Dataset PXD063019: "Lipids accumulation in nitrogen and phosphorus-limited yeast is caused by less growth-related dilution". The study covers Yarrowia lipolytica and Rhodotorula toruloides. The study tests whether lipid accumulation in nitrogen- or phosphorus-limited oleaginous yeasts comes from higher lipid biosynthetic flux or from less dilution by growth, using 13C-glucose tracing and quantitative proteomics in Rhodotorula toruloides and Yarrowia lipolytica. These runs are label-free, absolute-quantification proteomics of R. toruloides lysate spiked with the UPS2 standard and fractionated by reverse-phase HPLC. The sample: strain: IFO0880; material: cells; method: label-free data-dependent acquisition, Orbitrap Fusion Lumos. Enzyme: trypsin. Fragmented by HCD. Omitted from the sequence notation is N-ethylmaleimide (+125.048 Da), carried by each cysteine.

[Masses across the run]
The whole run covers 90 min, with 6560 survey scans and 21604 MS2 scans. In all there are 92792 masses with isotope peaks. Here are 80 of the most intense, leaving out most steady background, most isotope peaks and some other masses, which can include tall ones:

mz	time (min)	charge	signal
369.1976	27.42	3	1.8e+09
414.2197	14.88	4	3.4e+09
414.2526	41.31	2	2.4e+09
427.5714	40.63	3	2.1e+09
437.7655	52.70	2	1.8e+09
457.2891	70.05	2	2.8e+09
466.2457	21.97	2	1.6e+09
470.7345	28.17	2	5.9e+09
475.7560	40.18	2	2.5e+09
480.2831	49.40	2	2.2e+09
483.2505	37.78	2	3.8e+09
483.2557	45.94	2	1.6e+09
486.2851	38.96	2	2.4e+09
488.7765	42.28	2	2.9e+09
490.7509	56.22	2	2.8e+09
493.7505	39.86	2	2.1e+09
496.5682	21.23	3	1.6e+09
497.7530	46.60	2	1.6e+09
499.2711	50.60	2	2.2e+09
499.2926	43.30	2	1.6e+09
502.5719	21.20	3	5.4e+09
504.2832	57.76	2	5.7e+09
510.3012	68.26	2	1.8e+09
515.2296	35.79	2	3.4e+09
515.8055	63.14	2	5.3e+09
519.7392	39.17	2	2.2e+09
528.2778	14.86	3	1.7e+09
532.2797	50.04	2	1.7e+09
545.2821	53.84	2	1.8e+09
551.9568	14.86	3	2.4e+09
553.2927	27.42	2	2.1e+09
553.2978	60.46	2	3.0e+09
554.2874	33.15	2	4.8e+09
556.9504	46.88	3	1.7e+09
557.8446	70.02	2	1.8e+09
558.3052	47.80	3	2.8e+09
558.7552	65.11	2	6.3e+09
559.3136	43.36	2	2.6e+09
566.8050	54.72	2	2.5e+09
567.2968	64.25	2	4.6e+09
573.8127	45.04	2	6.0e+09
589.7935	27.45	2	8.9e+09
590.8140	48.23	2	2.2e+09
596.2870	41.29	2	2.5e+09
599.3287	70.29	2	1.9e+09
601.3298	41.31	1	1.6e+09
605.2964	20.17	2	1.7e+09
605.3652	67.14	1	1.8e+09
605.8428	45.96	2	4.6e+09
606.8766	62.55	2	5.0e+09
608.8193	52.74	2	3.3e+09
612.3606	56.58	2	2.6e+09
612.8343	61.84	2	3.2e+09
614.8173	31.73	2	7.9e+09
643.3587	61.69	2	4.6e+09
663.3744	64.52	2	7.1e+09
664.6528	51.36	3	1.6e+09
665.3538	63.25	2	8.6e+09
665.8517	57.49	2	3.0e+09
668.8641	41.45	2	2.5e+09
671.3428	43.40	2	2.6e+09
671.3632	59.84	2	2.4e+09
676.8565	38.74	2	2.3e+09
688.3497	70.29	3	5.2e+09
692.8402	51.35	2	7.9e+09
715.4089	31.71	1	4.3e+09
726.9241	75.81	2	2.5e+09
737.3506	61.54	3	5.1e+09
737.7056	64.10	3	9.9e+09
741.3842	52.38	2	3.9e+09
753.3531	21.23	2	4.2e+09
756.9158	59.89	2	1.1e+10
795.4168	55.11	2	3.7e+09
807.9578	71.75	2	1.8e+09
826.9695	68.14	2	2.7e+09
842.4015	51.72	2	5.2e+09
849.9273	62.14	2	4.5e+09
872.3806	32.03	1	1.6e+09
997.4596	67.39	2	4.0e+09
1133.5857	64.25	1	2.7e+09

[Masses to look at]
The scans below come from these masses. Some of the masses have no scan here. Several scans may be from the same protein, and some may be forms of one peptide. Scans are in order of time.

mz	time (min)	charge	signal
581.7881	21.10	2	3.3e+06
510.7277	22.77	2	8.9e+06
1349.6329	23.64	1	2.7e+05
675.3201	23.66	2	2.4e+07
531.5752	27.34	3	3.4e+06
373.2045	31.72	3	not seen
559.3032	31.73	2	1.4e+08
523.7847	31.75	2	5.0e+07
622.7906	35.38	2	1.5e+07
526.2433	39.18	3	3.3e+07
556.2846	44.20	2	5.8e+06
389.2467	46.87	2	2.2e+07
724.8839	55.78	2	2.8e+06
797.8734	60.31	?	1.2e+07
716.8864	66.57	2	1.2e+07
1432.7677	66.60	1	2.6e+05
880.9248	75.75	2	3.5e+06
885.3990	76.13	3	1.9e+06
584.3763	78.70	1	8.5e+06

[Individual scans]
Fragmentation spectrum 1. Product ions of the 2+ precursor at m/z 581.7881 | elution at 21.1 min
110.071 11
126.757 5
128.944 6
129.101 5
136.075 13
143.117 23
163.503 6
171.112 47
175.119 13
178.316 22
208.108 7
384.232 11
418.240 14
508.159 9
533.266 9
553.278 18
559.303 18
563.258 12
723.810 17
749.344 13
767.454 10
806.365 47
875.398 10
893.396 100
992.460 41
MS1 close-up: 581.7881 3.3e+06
Peak annotations: 175.12 [y1+ +R]; 418.24 [y4+ +GSV]; 533.27 [y5+ +D]; 749.34 [y7+ +SE]; 806.37 [y8+ +G]; 893.40 [y9+ +S]; 992.46 [y10+ +V]; 171.11 [b2+ +VA]; 875.40 [y9-H2O+]; 143.12 [a2+]
ID: VAVSGSEDGSVR [very high, 99%]

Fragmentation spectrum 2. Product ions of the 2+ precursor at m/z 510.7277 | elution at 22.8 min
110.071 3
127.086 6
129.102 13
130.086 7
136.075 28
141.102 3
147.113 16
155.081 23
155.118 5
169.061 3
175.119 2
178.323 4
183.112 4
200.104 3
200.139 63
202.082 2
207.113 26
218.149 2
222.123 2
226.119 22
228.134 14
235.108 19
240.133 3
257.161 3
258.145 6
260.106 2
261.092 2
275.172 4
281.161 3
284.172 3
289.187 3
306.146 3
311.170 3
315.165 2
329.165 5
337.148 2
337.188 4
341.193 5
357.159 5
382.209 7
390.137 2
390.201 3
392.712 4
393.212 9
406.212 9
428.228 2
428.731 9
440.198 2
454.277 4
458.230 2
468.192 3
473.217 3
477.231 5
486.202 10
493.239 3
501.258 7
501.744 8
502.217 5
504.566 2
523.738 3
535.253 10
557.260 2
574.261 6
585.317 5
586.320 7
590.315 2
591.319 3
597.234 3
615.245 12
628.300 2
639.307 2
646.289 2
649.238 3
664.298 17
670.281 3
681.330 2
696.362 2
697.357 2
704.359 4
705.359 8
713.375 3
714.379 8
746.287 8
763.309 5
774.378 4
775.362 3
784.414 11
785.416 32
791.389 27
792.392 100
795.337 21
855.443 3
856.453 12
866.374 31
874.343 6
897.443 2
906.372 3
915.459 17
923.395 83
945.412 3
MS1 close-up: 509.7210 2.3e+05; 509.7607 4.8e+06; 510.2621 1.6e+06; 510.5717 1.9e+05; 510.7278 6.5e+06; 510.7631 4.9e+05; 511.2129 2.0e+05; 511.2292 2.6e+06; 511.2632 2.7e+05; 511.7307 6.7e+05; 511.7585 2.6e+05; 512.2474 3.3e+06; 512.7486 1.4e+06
Peak annotations: 147.11 [y1+ +K]; 275.17 [y2+ +Q]; 406.21 [y3+ +M]; 535.25 [y4+ +E]; 664.30 [y5+ +E]; 795.34 [y6+ +M]; 866.37 [y7+ +A]; 923.40 [y8+ +G]; 155.08 [b2+ +PG]; 226.12 [b3+ +A]; 357.16 [b4+ +M]; 486.20 [b5+ +E]; 615.25 [b6+ +E]; 746.29 [b7+ +M]; 874.34 [b8+ +Q]; 129.10 [y1-H2O+]; 130.09 [y1-NH3+]; 257.16 [y2-H2O+]; 258.15 [y2-NH3+]; 646.29 [y5-H2O+]; 906.37 [y8-NH3+]; 468.19 [b5-H2O+]; 597.23 [b6-H2O+]; 127.09 [a2+]; 329.17 [a4+]; 502.22 [precursor-NH3++]; 260.11 [internal GAM]
ID: PGAMEEMQK [very high, 99%]

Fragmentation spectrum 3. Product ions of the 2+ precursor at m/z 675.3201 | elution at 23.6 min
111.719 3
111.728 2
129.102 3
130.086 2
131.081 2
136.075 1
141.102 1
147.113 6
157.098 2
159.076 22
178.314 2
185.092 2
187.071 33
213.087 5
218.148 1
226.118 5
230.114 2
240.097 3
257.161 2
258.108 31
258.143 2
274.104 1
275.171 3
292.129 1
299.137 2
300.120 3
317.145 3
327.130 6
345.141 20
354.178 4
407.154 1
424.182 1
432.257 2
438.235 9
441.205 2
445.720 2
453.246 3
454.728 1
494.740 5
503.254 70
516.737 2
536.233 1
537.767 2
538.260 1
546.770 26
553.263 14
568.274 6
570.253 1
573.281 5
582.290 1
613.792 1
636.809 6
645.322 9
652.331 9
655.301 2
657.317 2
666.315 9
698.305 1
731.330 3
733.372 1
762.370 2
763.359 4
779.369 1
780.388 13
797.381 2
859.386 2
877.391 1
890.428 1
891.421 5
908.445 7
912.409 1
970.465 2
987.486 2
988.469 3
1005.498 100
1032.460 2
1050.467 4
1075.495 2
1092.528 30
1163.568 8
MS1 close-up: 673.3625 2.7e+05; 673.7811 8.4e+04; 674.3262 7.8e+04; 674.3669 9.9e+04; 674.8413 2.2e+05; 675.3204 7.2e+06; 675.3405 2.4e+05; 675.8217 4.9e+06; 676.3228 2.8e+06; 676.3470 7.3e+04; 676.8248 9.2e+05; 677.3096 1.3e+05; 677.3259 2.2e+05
Peak annotations: 147.11 [y1+ +K]; 275.17 [y2+ +Q]; 438.24 [y3+ +Y]; 553.26 [y4+ +D]; 652.33 [y5+ +V]; 780.39 [y6+ +Q]; 908.45 [y7+ +Q]; 454.73 [y7++]; 1005.50 [y8+ +P]; 503.25 [y8++]; 1092.53 [y9+ +S]; 546.77 [y9++]; 1163.57 [y10+ +A]; 582.29 [y10++]; 187.07 [b2+ +DA]; 258.11 [b3+ +A]; 345.14 [b4+ +S]; 570.25 [b6+ +PQ]; 698.31 [b7+ +Q]; 797.38 [b8+ +V]; 912.41 [b9+ +D]; 129.10 [y1-H2O+]; 130.09 [y1-NH3+]; 257.16 [y2-H2O+]; 258.14 [y2-NH3+]; 536.23 [y4-NH3+]; 762.37 [y6-H2O+]; 763.36 [y6-NH3+]; 890.43 [y7-H2O+]; 891.42 [y7-NH3+]; 445.72 [y7-H2O++]; 987.49 [y8-H2O+]; 988.47 [y8-NH3+]; 494.74 [y8-NH3++]; 1075.50 [y9-NH3+]; 537.77 [y9-H2O++]; 538.26 [y9-NH3++]; 573.28 [y10-H2O++]; 240.10 [b3-H2O+]; 327.13 [b4-H2O+]; 424.18 [b5-H2O+]; 779.37 [b8-H2O+]; 159.08 [a2+]; 230.11 [a3+]; 317.15 [a4+]; 666.32 [precursor-H2O++]; 157.10 [internal SP-CO]; 185.09 [internal SP]; 226.12 [internal PQ]; 292.13 [internal YQ]; 354.18 [internal PQQ]; 407.15 [internal DYQ]; 453.25 [internal PQQV]; 568.27 [internal PQQVD]; 136.08 [immonium Y]
ID: DAASPQQVDYQK [very high, 99%]

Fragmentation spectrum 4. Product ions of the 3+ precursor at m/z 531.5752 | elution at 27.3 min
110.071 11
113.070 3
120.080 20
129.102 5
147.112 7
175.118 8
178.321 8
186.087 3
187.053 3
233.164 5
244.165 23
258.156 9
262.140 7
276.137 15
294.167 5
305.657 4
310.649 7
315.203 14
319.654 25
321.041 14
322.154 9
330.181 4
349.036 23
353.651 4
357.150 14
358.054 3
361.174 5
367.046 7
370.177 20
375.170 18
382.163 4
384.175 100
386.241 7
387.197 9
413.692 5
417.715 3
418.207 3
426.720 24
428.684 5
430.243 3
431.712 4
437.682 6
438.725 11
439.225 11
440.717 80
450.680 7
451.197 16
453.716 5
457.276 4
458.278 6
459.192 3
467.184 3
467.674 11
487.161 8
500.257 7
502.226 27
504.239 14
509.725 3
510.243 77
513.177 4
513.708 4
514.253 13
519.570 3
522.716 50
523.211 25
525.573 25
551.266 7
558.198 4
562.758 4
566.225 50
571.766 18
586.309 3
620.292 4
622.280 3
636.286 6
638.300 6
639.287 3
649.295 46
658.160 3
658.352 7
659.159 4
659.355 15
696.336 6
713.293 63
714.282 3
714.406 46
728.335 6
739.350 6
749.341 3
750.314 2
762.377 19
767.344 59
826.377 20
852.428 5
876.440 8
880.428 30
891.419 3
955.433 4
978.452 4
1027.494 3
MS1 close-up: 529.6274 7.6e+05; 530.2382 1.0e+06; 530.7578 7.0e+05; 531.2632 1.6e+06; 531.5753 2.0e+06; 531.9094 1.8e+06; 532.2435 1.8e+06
Peak annotations: 175.12 [y1+ +R]; 322.15 [y2+ +M[+15.9949]]; 451.20 [y3+ +E]; 566.23 [y4+ +D]; 713.29 [y5+ +F]; 357.15 [y5++]; 826.38 [y6+ +L]; 413.69 [y6++]; 728.34 [y11++]; 294.17 [b2+ +HR]; 551.27 [b4+ +QE]; 276.14 [b4++]; 638.30 [b5+ +S]; 319.65 [b5++]; 767.34 [b6+ +E]; 384.18 [b6++]; 880.43 [b7+ +L]; 440.72 [b7++]; 1027.49 [b8+ +F]; 514.25 [b8++]; 571.77 [b9++ +D]; 636.29 [b10++ +E]; 258.16 [y2-CH4SO+]; 387.20 [y3-CH4SO+]; 502.23 [y4-CH4SO+]; 649.30 [y5-CH4SO+]; 762.38 [y6-CH4SO+]; 891.42 [y7-CH4SO+]; 978.45 [y8-CH4SO+]; 696.34 [y11-CH4SO++]; 620.29 [b5-H2O+]; 310.65 [b5-H2O++]; 750.31 [b6-NH3+]; 375.17 [b6-H2O++]; 431.71 [b7-H2O++]; 562.76 [b9-H2O++]; 739.35 [a6+]; 852.43 [a7+]; 510.24 [precursor-CH4SO+++]; 525.57 [precursor-H2O+++]; 110.07 [immonium H]; 120.08 [immonium F]
ID: HRQESELFDEM[+15.9949]R [very high, 99%]

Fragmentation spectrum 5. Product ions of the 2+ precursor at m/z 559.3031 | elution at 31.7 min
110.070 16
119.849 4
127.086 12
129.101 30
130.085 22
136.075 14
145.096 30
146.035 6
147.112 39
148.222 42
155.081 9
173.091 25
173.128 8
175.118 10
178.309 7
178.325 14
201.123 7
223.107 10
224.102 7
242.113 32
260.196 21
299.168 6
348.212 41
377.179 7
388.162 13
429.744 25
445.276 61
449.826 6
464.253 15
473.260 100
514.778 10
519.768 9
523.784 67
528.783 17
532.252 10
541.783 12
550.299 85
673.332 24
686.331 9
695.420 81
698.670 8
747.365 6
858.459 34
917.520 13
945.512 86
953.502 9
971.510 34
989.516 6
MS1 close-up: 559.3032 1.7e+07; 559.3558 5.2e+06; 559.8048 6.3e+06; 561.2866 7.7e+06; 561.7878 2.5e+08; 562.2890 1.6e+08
Peak annotations: 147.11 [y1+ +K]; 260.20 [y2+ +L]; 445.28 [y4+ +GQ]; 695.42 [y6+ +HL]; 348.21 [y6++]; 429.74 [y7++ +Y]; 945.51 [y8+ +S]; 473.26 [y8++]; 523.78 [y9++ +T]; 173.09 [b2+ +AT]; 673.33 [b6+]; 129.10 [y1-H2O+]; 130.09 [y1-NH3+]; 464.25 [y8-H2O++]; 514.78 [y9-H2O++]; 155.08 [b2-H2O+]; 242.11 [b3-H2O+]; 145.10 [a2+]; 550.30 [precursor-H2O++]; 388.16 [internal SYH]; 110.07 [immonium H]; 136.08 [immonium Y]
ID: ATSYHLGQLK [very high, 99%]

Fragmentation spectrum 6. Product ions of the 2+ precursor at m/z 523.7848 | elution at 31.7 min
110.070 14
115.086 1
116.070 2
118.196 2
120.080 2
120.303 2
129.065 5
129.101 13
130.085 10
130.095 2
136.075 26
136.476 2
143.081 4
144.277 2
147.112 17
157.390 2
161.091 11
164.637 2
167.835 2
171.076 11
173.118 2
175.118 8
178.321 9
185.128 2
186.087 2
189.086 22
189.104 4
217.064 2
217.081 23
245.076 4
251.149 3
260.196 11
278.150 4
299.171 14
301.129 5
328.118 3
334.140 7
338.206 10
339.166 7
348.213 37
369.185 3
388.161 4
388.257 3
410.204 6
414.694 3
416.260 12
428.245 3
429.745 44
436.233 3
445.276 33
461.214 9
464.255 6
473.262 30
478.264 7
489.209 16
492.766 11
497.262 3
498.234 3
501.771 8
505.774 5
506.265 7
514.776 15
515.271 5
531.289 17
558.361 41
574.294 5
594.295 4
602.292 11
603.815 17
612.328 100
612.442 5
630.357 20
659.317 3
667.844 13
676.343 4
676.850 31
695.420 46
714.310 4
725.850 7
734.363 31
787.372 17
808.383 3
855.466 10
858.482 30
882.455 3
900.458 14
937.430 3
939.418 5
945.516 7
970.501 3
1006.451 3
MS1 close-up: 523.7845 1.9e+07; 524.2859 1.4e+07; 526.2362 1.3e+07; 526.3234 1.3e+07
Compared with scan 5, this peptide measures about 71.04 Da lighter. The two peak together, so the shorter may have broken off the longer in the ion source. Shared peaks include scan 5's y1+, y2+, y4+, y6+, y6++, y7++, y8+ and y8++. Moved by the same mass: scan 5's b6+ to 602.29 (b5+ here).
Peak annotations: 147.11 [y1+ +K]; 260.20 [y2+ +L]; 388.26 [y3+ +Q]; 445.28 [y4+ +G]; 558.36 [y5+ +L]; 695.42 [y6+ +H]; 348.21 [y6++]; 858.48 [y7+ +Y]; 429.75 [y7++]; 945.52 [y8+ +S]; 473.26 [y8++]; 189.09 [b2+ +TS]; 489.21 [b4+ +YH]; 602.29 [b5+ +L]; 659.32 [b6+ +G]; 787.37 [b7+ +Q]; 900.46 [b8+ +L]; 129.10 [y1-H2O+]; 130.09 [y1-NH3+]; 428.25 [y4-NH3+]; 464.26 [y8-H2O++]; 171.08 [b2-H2O+]; 334.14 [b3-H2O+]; 882.46 [b8-H2O+]; 161.09 [a2+]; 461.21 [a4+]; 574.29 [a5+]; 514.78 [precursor-H2O++]; 515.27 [precursor-NH3++]; 186.09 [internal GQ]; 251.15 [internal HL]; 299.17 [internal LGQ]; 301.13 [internal YH]; 388.16 [internal SYH]; 436.23 [internal HLGQ]; 110.07 [immonium H]; 136.08 [immonium Y]
ID: TSYHLGQLK [very high, 99%]

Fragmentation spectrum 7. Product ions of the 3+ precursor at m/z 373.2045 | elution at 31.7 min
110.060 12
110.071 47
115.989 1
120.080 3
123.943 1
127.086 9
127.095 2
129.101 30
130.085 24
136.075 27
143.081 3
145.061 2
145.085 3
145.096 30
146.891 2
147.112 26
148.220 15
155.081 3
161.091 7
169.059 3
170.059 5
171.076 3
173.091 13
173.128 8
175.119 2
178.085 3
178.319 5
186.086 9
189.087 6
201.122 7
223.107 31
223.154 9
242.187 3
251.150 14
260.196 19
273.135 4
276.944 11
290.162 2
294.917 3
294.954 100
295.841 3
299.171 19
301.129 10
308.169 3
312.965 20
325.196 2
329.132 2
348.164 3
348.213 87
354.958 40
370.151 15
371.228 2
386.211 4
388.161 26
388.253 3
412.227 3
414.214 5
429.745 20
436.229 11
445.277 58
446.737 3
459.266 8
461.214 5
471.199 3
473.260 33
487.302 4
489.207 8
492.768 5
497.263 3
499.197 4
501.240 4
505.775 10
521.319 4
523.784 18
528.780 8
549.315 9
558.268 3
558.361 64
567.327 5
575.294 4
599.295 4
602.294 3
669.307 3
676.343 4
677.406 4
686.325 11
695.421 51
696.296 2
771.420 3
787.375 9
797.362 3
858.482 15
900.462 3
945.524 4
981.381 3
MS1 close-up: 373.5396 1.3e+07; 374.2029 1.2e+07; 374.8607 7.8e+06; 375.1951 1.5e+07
The same neutral mass as scan 5, in a different charge state and at about the same time. Recurring here: that scan's y2+, y4+, y6+, y6++, y7++, y8+, y8++ and y9++.
Peak annotations: 147.11 [y1+ +K]; 260.20 [y2+ +L]; 388.25 [y3+ +Q]; 445.28 [y4+ +G]; 558.36 [y5+ +L]; 695.42 [y6+ +H]; 348.21 [y6++]; 858.48 [y7+ +Y]; 429.75 [y7++]; 945.52 [y8+ +S]; 473.26 [y8++]; 523.78 [y9++ +T]; 173.09 [b2+ +AT]; 129.10 [y1-H2O+]; 130.09 [y1-NH3+]; 242.19 [y2-H2O+]; 371.23 [y3-NH3+]; 155.08 [b2-H2O+]; 145.10 [a2+]; 161.09 [internal TS-CO]; 171.08 [internal TS-H2O]; 186.09 [internal GQ]; 189.09 [internal TS]; 223.15 [internal HL-CO]; 251.15 [internal HL]; 273.14 [internal YH-CO]; 299.17 [internal LGQ]; 301.13 [internal YH]; 308.17 [internal HLG]; 370.15 [internal SYH-H2O]; 388.16 [internal SYH]; 414.21 [internal YHL]; 436.23 [internal HLGQ]; 489.21 [internal TSYH]; 110.07 [immonium H]; 136.08 [immonium Y]
ID: ATSYHLGQLK [very high, 99%]

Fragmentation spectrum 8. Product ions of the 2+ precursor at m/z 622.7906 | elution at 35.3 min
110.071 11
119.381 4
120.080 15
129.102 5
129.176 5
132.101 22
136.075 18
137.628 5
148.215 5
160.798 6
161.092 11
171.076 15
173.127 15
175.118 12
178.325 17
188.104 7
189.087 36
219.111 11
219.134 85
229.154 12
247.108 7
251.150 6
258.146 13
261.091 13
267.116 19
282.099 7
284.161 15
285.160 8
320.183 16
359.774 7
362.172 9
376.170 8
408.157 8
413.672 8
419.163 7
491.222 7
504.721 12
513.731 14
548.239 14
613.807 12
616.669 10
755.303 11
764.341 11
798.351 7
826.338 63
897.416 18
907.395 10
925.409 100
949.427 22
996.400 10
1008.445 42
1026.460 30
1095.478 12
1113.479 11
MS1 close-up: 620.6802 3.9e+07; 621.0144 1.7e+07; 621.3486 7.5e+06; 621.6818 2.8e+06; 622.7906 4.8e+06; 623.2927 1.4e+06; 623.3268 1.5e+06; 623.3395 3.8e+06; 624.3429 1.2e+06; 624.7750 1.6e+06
Peak annotations: 132.10 [y1+ +L]; 219.13 [y2+ +S]; 320.18 [y3+ +T]; 755.30 [b7+]; 826.34 [b8+ +A]; 413.67 [b8++]; 925.41 [b9+ +V]; 1026.46 [b10+ +T]; 513.73 [b10++]; 1113.48 [b11+ +S]; 907.40 [b9-H2O+]; 1008.45 [b10-H2O+]; 504.72 [b10-H2O++]; 1095.48 [b11-H2O+]; 548.24 [b11-H2O++]; 188.10 [a2+]; 897.42 [a9+]; 161.09 [internal TS-CO]; 171.08 [internal TS-H2O]; 189.09 [internal TS]; 110.07 [immonium H]
ID: NTGTHEDAVTSL [moderate, 75%]

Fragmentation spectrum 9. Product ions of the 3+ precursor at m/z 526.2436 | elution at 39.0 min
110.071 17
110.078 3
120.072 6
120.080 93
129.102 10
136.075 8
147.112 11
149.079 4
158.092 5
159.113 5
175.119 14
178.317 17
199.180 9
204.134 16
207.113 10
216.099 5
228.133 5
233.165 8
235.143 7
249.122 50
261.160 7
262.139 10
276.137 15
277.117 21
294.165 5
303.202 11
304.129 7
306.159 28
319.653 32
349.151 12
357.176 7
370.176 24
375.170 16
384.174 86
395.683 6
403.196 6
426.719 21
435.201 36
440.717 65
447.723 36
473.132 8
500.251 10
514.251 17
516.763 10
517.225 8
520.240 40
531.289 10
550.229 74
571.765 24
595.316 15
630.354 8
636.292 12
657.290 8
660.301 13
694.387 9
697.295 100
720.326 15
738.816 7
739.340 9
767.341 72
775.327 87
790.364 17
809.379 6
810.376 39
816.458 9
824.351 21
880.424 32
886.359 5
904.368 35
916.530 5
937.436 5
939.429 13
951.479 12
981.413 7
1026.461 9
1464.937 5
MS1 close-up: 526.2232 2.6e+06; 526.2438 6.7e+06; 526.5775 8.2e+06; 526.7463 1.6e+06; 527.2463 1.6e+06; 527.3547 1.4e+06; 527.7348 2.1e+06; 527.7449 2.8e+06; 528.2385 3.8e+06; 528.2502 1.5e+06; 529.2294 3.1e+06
Against scan 4, the neutral mass is about 15.99 Da lighter. The peaks in common include that scan's b5++, b6+, b6++, b7+, b7++, b8++, b9++ and y1+. Shifted by that mass, divided by the ion's charge: that scan's y2+ to 306.16, y3+ to 435.20, y4+ to 550.23, y5+ to 697.30, y5++ to 349.15.
Peak annotations: 175.12 [y1+ +R]; 306.16 [y2+ +M]; 435.20 [y3+ +E]; 550.23 [y4+ +D]; 697.30 [y5+ +F]; 349.15 [y5++]; 810.38 [y6+ +L]; 939.43 [y7+ +E]; 1026.46 [y8+ +S]; 720.33 [y11++ +RQE]; 294.17 [b2+ +HR]; 276.14 [b4++ +QE]; 319.65 [b5++ +S]; 767.34 [b6+ +E]; 384.17 [b6++]; 880.42 [b7+ +L]; 440.72 [b7++]; 514.25 [b8++ +F]; 571.77 [b9++ +D]; 158.09 [y1-NH3+]; 375.17 [b6-H2O++]; 520.24 [precursor-H2O+++]; 233.17 [internal LF-CO]; 261.16 [internal LF]; 110.07 [immonium H]; 120.08 [immonium F]
ID: HRQESELFDEMR [very high, 99%]

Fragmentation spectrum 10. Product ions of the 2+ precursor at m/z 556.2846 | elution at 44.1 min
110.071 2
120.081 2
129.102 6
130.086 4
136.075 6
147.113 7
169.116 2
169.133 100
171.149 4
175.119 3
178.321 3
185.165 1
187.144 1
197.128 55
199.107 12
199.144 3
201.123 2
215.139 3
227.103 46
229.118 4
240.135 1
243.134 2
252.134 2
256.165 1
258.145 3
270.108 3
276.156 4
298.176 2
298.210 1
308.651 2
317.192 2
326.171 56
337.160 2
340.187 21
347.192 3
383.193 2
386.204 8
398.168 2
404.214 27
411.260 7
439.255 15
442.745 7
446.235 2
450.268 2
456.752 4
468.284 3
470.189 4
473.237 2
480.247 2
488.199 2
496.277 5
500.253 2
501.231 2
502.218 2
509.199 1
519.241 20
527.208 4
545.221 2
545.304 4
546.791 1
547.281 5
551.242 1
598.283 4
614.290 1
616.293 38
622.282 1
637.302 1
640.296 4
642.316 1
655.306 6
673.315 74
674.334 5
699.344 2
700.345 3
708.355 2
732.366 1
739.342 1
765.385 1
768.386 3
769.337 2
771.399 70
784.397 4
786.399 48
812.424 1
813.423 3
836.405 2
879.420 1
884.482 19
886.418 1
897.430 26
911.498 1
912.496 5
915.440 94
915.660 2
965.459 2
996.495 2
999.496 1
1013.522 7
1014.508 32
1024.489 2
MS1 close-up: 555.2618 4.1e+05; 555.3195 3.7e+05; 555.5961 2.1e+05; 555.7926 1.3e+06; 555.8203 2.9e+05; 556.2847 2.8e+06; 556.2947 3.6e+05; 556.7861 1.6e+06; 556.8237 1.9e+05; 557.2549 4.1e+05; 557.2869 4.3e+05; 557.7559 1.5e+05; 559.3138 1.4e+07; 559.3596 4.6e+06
Peak annotations: 616.29 [y6+]; 673.32 [y7+ +G]; 786.40 [y8+ +L]; 229.12 [b2+ +ID]; 326.17 [b3+ +P]; 439.26 [b4+ +L]; 496.28 [b5+ +G]; 996.50 [b10+]; 598.28 [y6-H2O+]; 655.31 [y7-H2O+]; 768.39 [y8-H2O+]; 201.12 [a2+]; 298.18 [a3+]; 411.26 [a4+]; 468.28 [a5+]; 547.28 [precursor-H2O++]; 383.19 [internal DPLG]; 386.20 [internal ASLN]
ID: IDPLGDASLNP [high, 90%]

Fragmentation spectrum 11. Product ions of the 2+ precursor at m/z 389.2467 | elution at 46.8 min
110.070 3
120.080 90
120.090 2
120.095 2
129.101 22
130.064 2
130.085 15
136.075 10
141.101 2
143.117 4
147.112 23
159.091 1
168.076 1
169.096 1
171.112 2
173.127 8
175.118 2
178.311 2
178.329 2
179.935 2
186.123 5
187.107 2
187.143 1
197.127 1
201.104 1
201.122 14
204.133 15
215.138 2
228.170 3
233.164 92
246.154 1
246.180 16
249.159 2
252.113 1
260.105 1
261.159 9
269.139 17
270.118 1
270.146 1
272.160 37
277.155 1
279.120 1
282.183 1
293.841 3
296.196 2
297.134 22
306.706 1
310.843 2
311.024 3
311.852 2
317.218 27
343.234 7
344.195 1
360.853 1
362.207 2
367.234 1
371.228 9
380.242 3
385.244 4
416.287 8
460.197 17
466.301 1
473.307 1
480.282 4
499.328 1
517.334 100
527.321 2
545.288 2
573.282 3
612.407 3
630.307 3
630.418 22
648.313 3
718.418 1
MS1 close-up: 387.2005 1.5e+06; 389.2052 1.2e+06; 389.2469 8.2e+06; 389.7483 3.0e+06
Peak annotations: 147.11 [y1+ +K]; 246.18 [y2+ +V]; 317.22 [y3+ +A]; 416.29 [y4+ +V]; 517.33 [y5+ +T]; 630.42 [y6+ +I]; 261.16 [b2+ +FI]; 362.21 [b3+ +T]; 129.10 [y1-H2O+]; 130.09 [y1-NH3+]; 228.17 [y2-H2O+]; 499.33 [y5-H2O+]; 612.41 [y6-H2O+]; 306.71 [y6-H2O++]; 344.20 [b3-H2O+]; 233.16 [a2+]; 380.24 [precursor-H2O++]; 143.12 [internal VA-CO]; 171.11 [internal VA]; 173.13 [internal TV-CO]; 187.14 [internal IT-CO]; 197.13 [internal IT-H2O]; 201.12 [internal TV]; 215.14 [internal IT]; 272.16 [internal TVA]; 371.23 [internal TVAV]; 385.24 [internal ITVA]; 120.08 [immonium F]
ID: FITVAVK [high, 95%]

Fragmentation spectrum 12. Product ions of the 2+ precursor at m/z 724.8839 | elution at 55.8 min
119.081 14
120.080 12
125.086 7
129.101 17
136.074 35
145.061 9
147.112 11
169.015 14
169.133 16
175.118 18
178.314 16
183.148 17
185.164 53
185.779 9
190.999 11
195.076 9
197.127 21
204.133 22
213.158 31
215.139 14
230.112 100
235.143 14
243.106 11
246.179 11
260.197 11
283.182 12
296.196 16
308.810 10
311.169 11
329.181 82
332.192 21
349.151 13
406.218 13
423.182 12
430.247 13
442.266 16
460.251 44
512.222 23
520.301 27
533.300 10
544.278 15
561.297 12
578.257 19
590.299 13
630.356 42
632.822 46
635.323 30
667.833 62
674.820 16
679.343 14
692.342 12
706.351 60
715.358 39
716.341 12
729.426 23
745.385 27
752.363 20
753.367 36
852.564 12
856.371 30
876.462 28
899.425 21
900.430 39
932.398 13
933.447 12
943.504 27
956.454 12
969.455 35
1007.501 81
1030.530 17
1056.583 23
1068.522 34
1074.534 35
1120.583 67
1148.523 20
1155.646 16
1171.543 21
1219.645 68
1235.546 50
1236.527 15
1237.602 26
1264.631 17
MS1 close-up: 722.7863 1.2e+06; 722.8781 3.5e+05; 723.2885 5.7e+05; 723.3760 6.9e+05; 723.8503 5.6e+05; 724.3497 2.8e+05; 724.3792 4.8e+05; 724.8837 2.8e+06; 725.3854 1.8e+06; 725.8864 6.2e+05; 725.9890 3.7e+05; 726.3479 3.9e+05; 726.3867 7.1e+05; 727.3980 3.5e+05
Peak annotations: 147.11 [y1+ +K]; 204.13 [y2+ +G]; 332.19 [y4+ +GA]; 460.25 [y5+ +Q]; 630.36 [y7+ +GL]; 729.43 [y8+ +V]; 876.46 [y9+ +M[+15.9949]]; 1007.50 [y10+ +M]; 1120.58 [y11+ +I]; 1219.65 [y12+ +V]; 230.11 [b2+ +TQ]; 329.18 [b3+ +V]; 442.27 [b4+ +I]; 129.10 [y1-H2O+]; 943.50 [y10-CH4SO+]; 1056.58 [y11-CH4SO+]; 1155.65 [y12-CH4SO+]; 311.17 [b3-H2O+]
ID: TQVIMM[+15.9949]VGLQGAGK [very high, 98%]

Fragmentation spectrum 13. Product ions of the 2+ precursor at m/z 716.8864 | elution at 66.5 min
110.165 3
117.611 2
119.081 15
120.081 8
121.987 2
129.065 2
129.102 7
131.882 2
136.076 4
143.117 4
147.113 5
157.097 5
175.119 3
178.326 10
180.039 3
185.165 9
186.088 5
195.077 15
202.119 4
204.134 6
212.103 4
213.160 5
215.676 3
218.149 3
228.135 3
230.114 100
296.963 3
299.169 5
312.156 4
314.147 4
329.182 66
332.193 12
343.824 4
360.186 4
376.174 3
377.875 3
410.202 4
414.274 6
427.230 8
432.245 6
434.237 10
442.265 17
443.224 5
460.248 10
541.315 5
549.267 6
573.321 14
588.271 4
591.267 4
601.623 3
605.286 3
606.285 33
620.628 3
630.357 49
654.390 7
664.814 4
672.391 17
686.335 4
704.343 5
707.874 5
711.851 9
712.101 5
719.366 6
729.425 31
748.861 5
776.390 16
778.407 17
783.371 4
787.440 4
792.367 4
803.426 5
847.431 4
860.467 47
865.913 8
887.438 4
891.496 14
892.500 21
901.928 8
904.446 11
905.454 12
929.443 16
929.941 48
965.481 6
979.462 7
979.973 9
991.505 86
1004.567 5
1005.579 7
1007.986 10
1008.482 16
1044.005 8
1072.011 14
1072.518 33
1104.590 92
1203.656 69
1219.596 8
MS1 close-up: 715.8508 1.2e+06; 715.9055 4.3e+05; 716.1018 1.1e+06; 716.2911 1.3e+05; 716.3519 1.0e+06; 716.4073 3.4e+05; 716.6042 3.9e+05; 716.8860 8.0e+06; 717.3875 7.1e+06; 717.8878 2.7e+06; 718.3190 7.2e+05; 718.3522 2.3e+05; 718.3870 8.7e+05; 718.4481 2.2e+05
Against scan 12, this peptide measures about 16.00 Da lighter. Recurring here: scan 12's b3+, b4+, y1+, y2+, y4+, y5+, y7+ and y8+. Shifted by that mass: scan 12's y9+ to 860.47, y10+ to 991.51, y11+ to 1104.59, y12+ to 1203.66.
Peak annotations: 147.11 [y1+ +K]; 204.13 [y2+ +G]; 332.19 [y4+ +GA]; 460.25 [y5+ +Q]; 630.36 [y7+ +GL]; 729.43 [y8+ +V]; 860.47 [y9+ +M]; 991.51 [y10+ +M]; 1104.59 [y11+ +I]; 1203.66 [y12+ +V]; 230.11 [b2+ +TQ]; 329.18 [b3+ +V]; 442.27 [b4+ +I]; 704.34 [b6+ +MM]; 129.10 [y1-H2O+]; 443.22 [y5-NH3+]; 212.10 [b2-H2O+]; 312.16 [b3-NH3+]; 686.34 [b6-H2O+]; 202.12 [a2+]; 414.27 [a4+]; 707.87 [precursor-H2O++]; 129.07 [internal GA]; 157.10 [internal VG]; 185.17 [internal VI-CO]; 186.09 [internal QG]; 213.16 [internal VI]; 228.14 [internal QV]; 299.17 [internal GLQ]; 314.15 [internal QGAG]; 376.17 [internal IMM]
ID: TQVIMMVGLQGAGK [very high, 99%]
Likely also present: LIADRDDRDEQPASFAGVGAGLGDTASR (4+, m/z 715.85): 175.12 [y1+]; 434.24 [y4+]; 606.29 [y6+]; 719.37 [y7+]; 776.39 [y8+]; 847.43 [y9+]; 904.45 [y10+]

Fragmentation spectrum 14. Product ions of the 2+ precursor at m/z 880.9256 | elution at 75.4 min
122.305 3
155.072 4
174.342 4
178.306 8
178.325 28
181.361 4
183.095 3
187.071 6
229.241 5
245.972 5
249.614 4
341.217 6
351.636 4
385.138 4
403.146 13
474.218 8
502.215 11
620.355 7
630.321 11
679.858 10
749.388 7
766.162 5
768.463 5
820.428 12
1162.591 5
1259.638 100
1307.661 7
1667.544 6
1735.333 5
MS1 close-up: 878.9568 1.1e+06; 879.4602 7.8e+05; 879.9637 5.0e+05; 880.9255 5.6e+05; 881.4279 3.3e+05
Peak annotations: 620.36 [y5+]; 749.39 [y6+ +E]; 820.43 [y7+ +A]; 1162.59 [y10+ +DQV]; 1259.64 [y11+ +P]; 630.32 [y11++]; 679.86 [y12++ +V]; 187.07 [b2+ +GE]; 403.15 [b4+ +TD]; 502.22 [b5+ +V]; 385.14 [b4-H2O+]; 474.22 [a5+]
ID: GETDVPDQVAEFIGQR [high, 90%]

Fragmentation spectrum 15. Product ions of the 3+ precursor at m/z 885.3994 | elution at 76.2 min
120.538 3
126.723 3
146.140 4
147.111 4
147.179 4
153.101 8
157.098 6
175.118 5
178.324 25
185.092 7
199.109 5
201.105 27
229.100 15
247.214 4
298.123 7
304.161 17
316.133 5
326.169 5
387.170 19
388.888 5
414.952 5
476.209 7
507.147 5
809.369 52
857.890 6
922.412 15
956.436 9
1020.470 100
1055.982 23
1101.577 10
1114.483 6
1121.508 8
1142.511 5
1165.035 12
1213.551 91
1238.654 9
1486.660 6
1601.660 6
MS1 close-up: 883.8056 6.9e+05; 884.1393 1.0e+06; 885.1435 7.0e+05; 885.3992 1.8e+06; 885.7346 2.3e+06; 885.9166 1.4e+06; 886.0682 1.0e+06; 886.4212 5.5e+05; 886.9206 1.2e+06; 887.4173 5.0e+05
Peak annotations: 175.12 [y1+ +R]; 304.16 [y2+ +E]; 476.21 [y4+ +GD]; 956.44 [y8+]; 1142.51 [y9+ +W]; 1486.66 [y12+ +ETN]; 1601.66 [y13+ +D]; 857.89 [y14++ +I]; 922.41 [y15++ +E]; 1020.47 [y17++ +PV]; 1055.98 [y18++ +A]; 1121.51 [y19++ +M]; 1165.04 [y20++ +S]; 1213.55 [y21++ +P]; 809.37 [y21+++]; 229.10 [b2+ +PM]; 201.11 [a2+]; 157.10 [internal PS-CO]; 185.09 [internal PS]; 298.12 [internal MPS-H2O]; 316.13 [internal MPS]; 326.17 [internal PVE]; 387.17 [internal PSMA]
ID: PMPSMAPVEIDETNWTEHLGDER [very high, 99%]

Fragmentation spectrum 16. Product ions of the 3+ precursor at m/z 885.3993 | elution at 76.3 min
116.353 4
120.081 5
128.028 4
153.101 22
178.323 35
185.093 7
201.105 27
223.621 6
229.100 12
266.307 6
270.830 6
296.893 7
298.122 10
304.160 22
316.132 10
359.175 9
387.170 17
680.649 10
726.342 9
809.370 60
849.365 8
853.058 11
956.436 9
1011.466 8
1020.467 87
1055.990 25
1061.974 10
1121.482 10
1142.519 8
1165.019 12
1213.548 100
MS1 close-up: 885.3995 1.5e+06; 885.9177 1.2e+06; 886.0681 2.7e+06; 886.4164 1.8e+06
Same precursor as scan 15 and at about the same time. Recurring here: that scan's y2+, y8+, y9+, y17++, y18++, y20++, y21++ and y21+++.
Peak annotations: 304.16 [y2+ +ER]; 726.34 [y6+]; 956.44 [y8+ +TE]; 1142.52 [y9+ +W]; 1020.47 [y17++]; 1055.99 [y18++ +A]; 1165.02 [y20++ +SM]; 1213.55 [y21++ +P]; 809.37 [y21+++]; 229.10 [b2+ +PM]; 849.37 [y14-NH3++]; 1011.47 [y17-H2O++]; 201.11 [a2+]; 185.09 [internal PS]; 298.12 [internal MPS-H2O]; 316.13 [internal MPS]; 387.17 [internal PSMA]
ID: PMPSMAPVEIDETNWTEHLGDER [high, 90%]

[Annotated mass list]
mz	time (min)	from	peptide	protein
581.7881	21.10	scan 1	VAVSGSEDGSVR	RHTO0S01e03708g1_1 (A0A061ALL8)
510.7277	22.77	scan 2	PGAMEEMQK	signal-recognition-particle GTPase (A0A0K3CGN9)
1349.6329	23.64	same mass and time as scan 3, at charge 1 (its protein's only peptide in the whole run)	DAASPQQVDYQK	Peroxidase (A0A0K3CBX9) (rests on one peptide)
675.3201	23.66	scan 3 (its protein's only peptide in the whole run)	DAASPQQVDYQK	Peroxidase (A0A0K3CBX9) (rests on one peptide)
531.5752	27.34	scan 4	HRQESELFDEM[+15.9949]R	signal-recognition-particle GTPase (A0A0K3CGN9)
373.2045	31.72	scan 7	ATSYHLGQLK	Cytoplasm protein (A0A2S9ZVS0)
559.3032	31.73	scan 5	ATSYHLGQLK	Cytoplasm protein (A0A2S9ZVS0)
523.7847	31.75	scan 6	TSYHLGQLK	Cytoplasm protein (A0A2S9ZVS0)
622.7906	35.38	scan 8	NTGTHEDAVTSL (uncertain)	RHTO0S01e03708g1_1 (A0A061ALL8), if the peptide is right
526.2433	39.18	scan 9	HRQESELFDEMR	signal-recognition-particle GTPase (A0A0K3CGN9)
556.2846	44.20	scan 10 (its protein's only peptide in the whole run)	IDPLGDASLNP	a variant or close relative of Small ribosomal subunit protein bS18m (A0A0K3C6N7) (rests on one peptide)
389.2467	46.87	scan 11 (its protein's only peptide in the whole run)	FITVAVK	DNA primase (A0A0K3CSN8) (rests on one peptide)
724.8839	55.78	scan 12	TQVIMM[+15.9949]VGLQGAGK	signal-recognition-particle GTPase (A0A0K3CGN9)
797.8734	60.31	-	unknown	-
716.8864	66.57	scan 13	TQVIMMVGLQGAGK	signal-recognition-particle GTPase (A0A0K3CGN9)
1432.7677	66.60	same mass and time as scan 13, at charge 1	TQVIMMVGLQGAGK	signal-recognition-particle GTPase (A0A0K3CGN9)
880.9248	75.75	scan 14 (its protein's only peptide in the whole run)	GETDVPDQVAEFIGQR	RHTO0S09e07932g1_1 (A0A061B4I6) (rests on one peptide)
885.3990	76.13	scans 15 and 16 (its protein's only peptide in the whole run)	PMPSMAPVEIDETNWTEHLGDER	Uncharacterized protein (A0A2T0A656) (rests on one peptide)
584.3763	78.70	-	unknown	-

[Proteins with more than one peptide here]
- Scans 2, 4, 9, 12 and 13: 3 peptides of signal-recognition-particle GTPase (FGENESH: predicted gene_3.628, A0A0K3CGN9). These scans cover residues 116-129, 210-221 and 571-579 of its 612 residues.
- Scans 5, 6 and 7: 2 peptides of Cytoplasm protein (AAT19DRAFT_11861, A0A2S9ZVS0). These scans cover residues 25-34 of its 371 residues.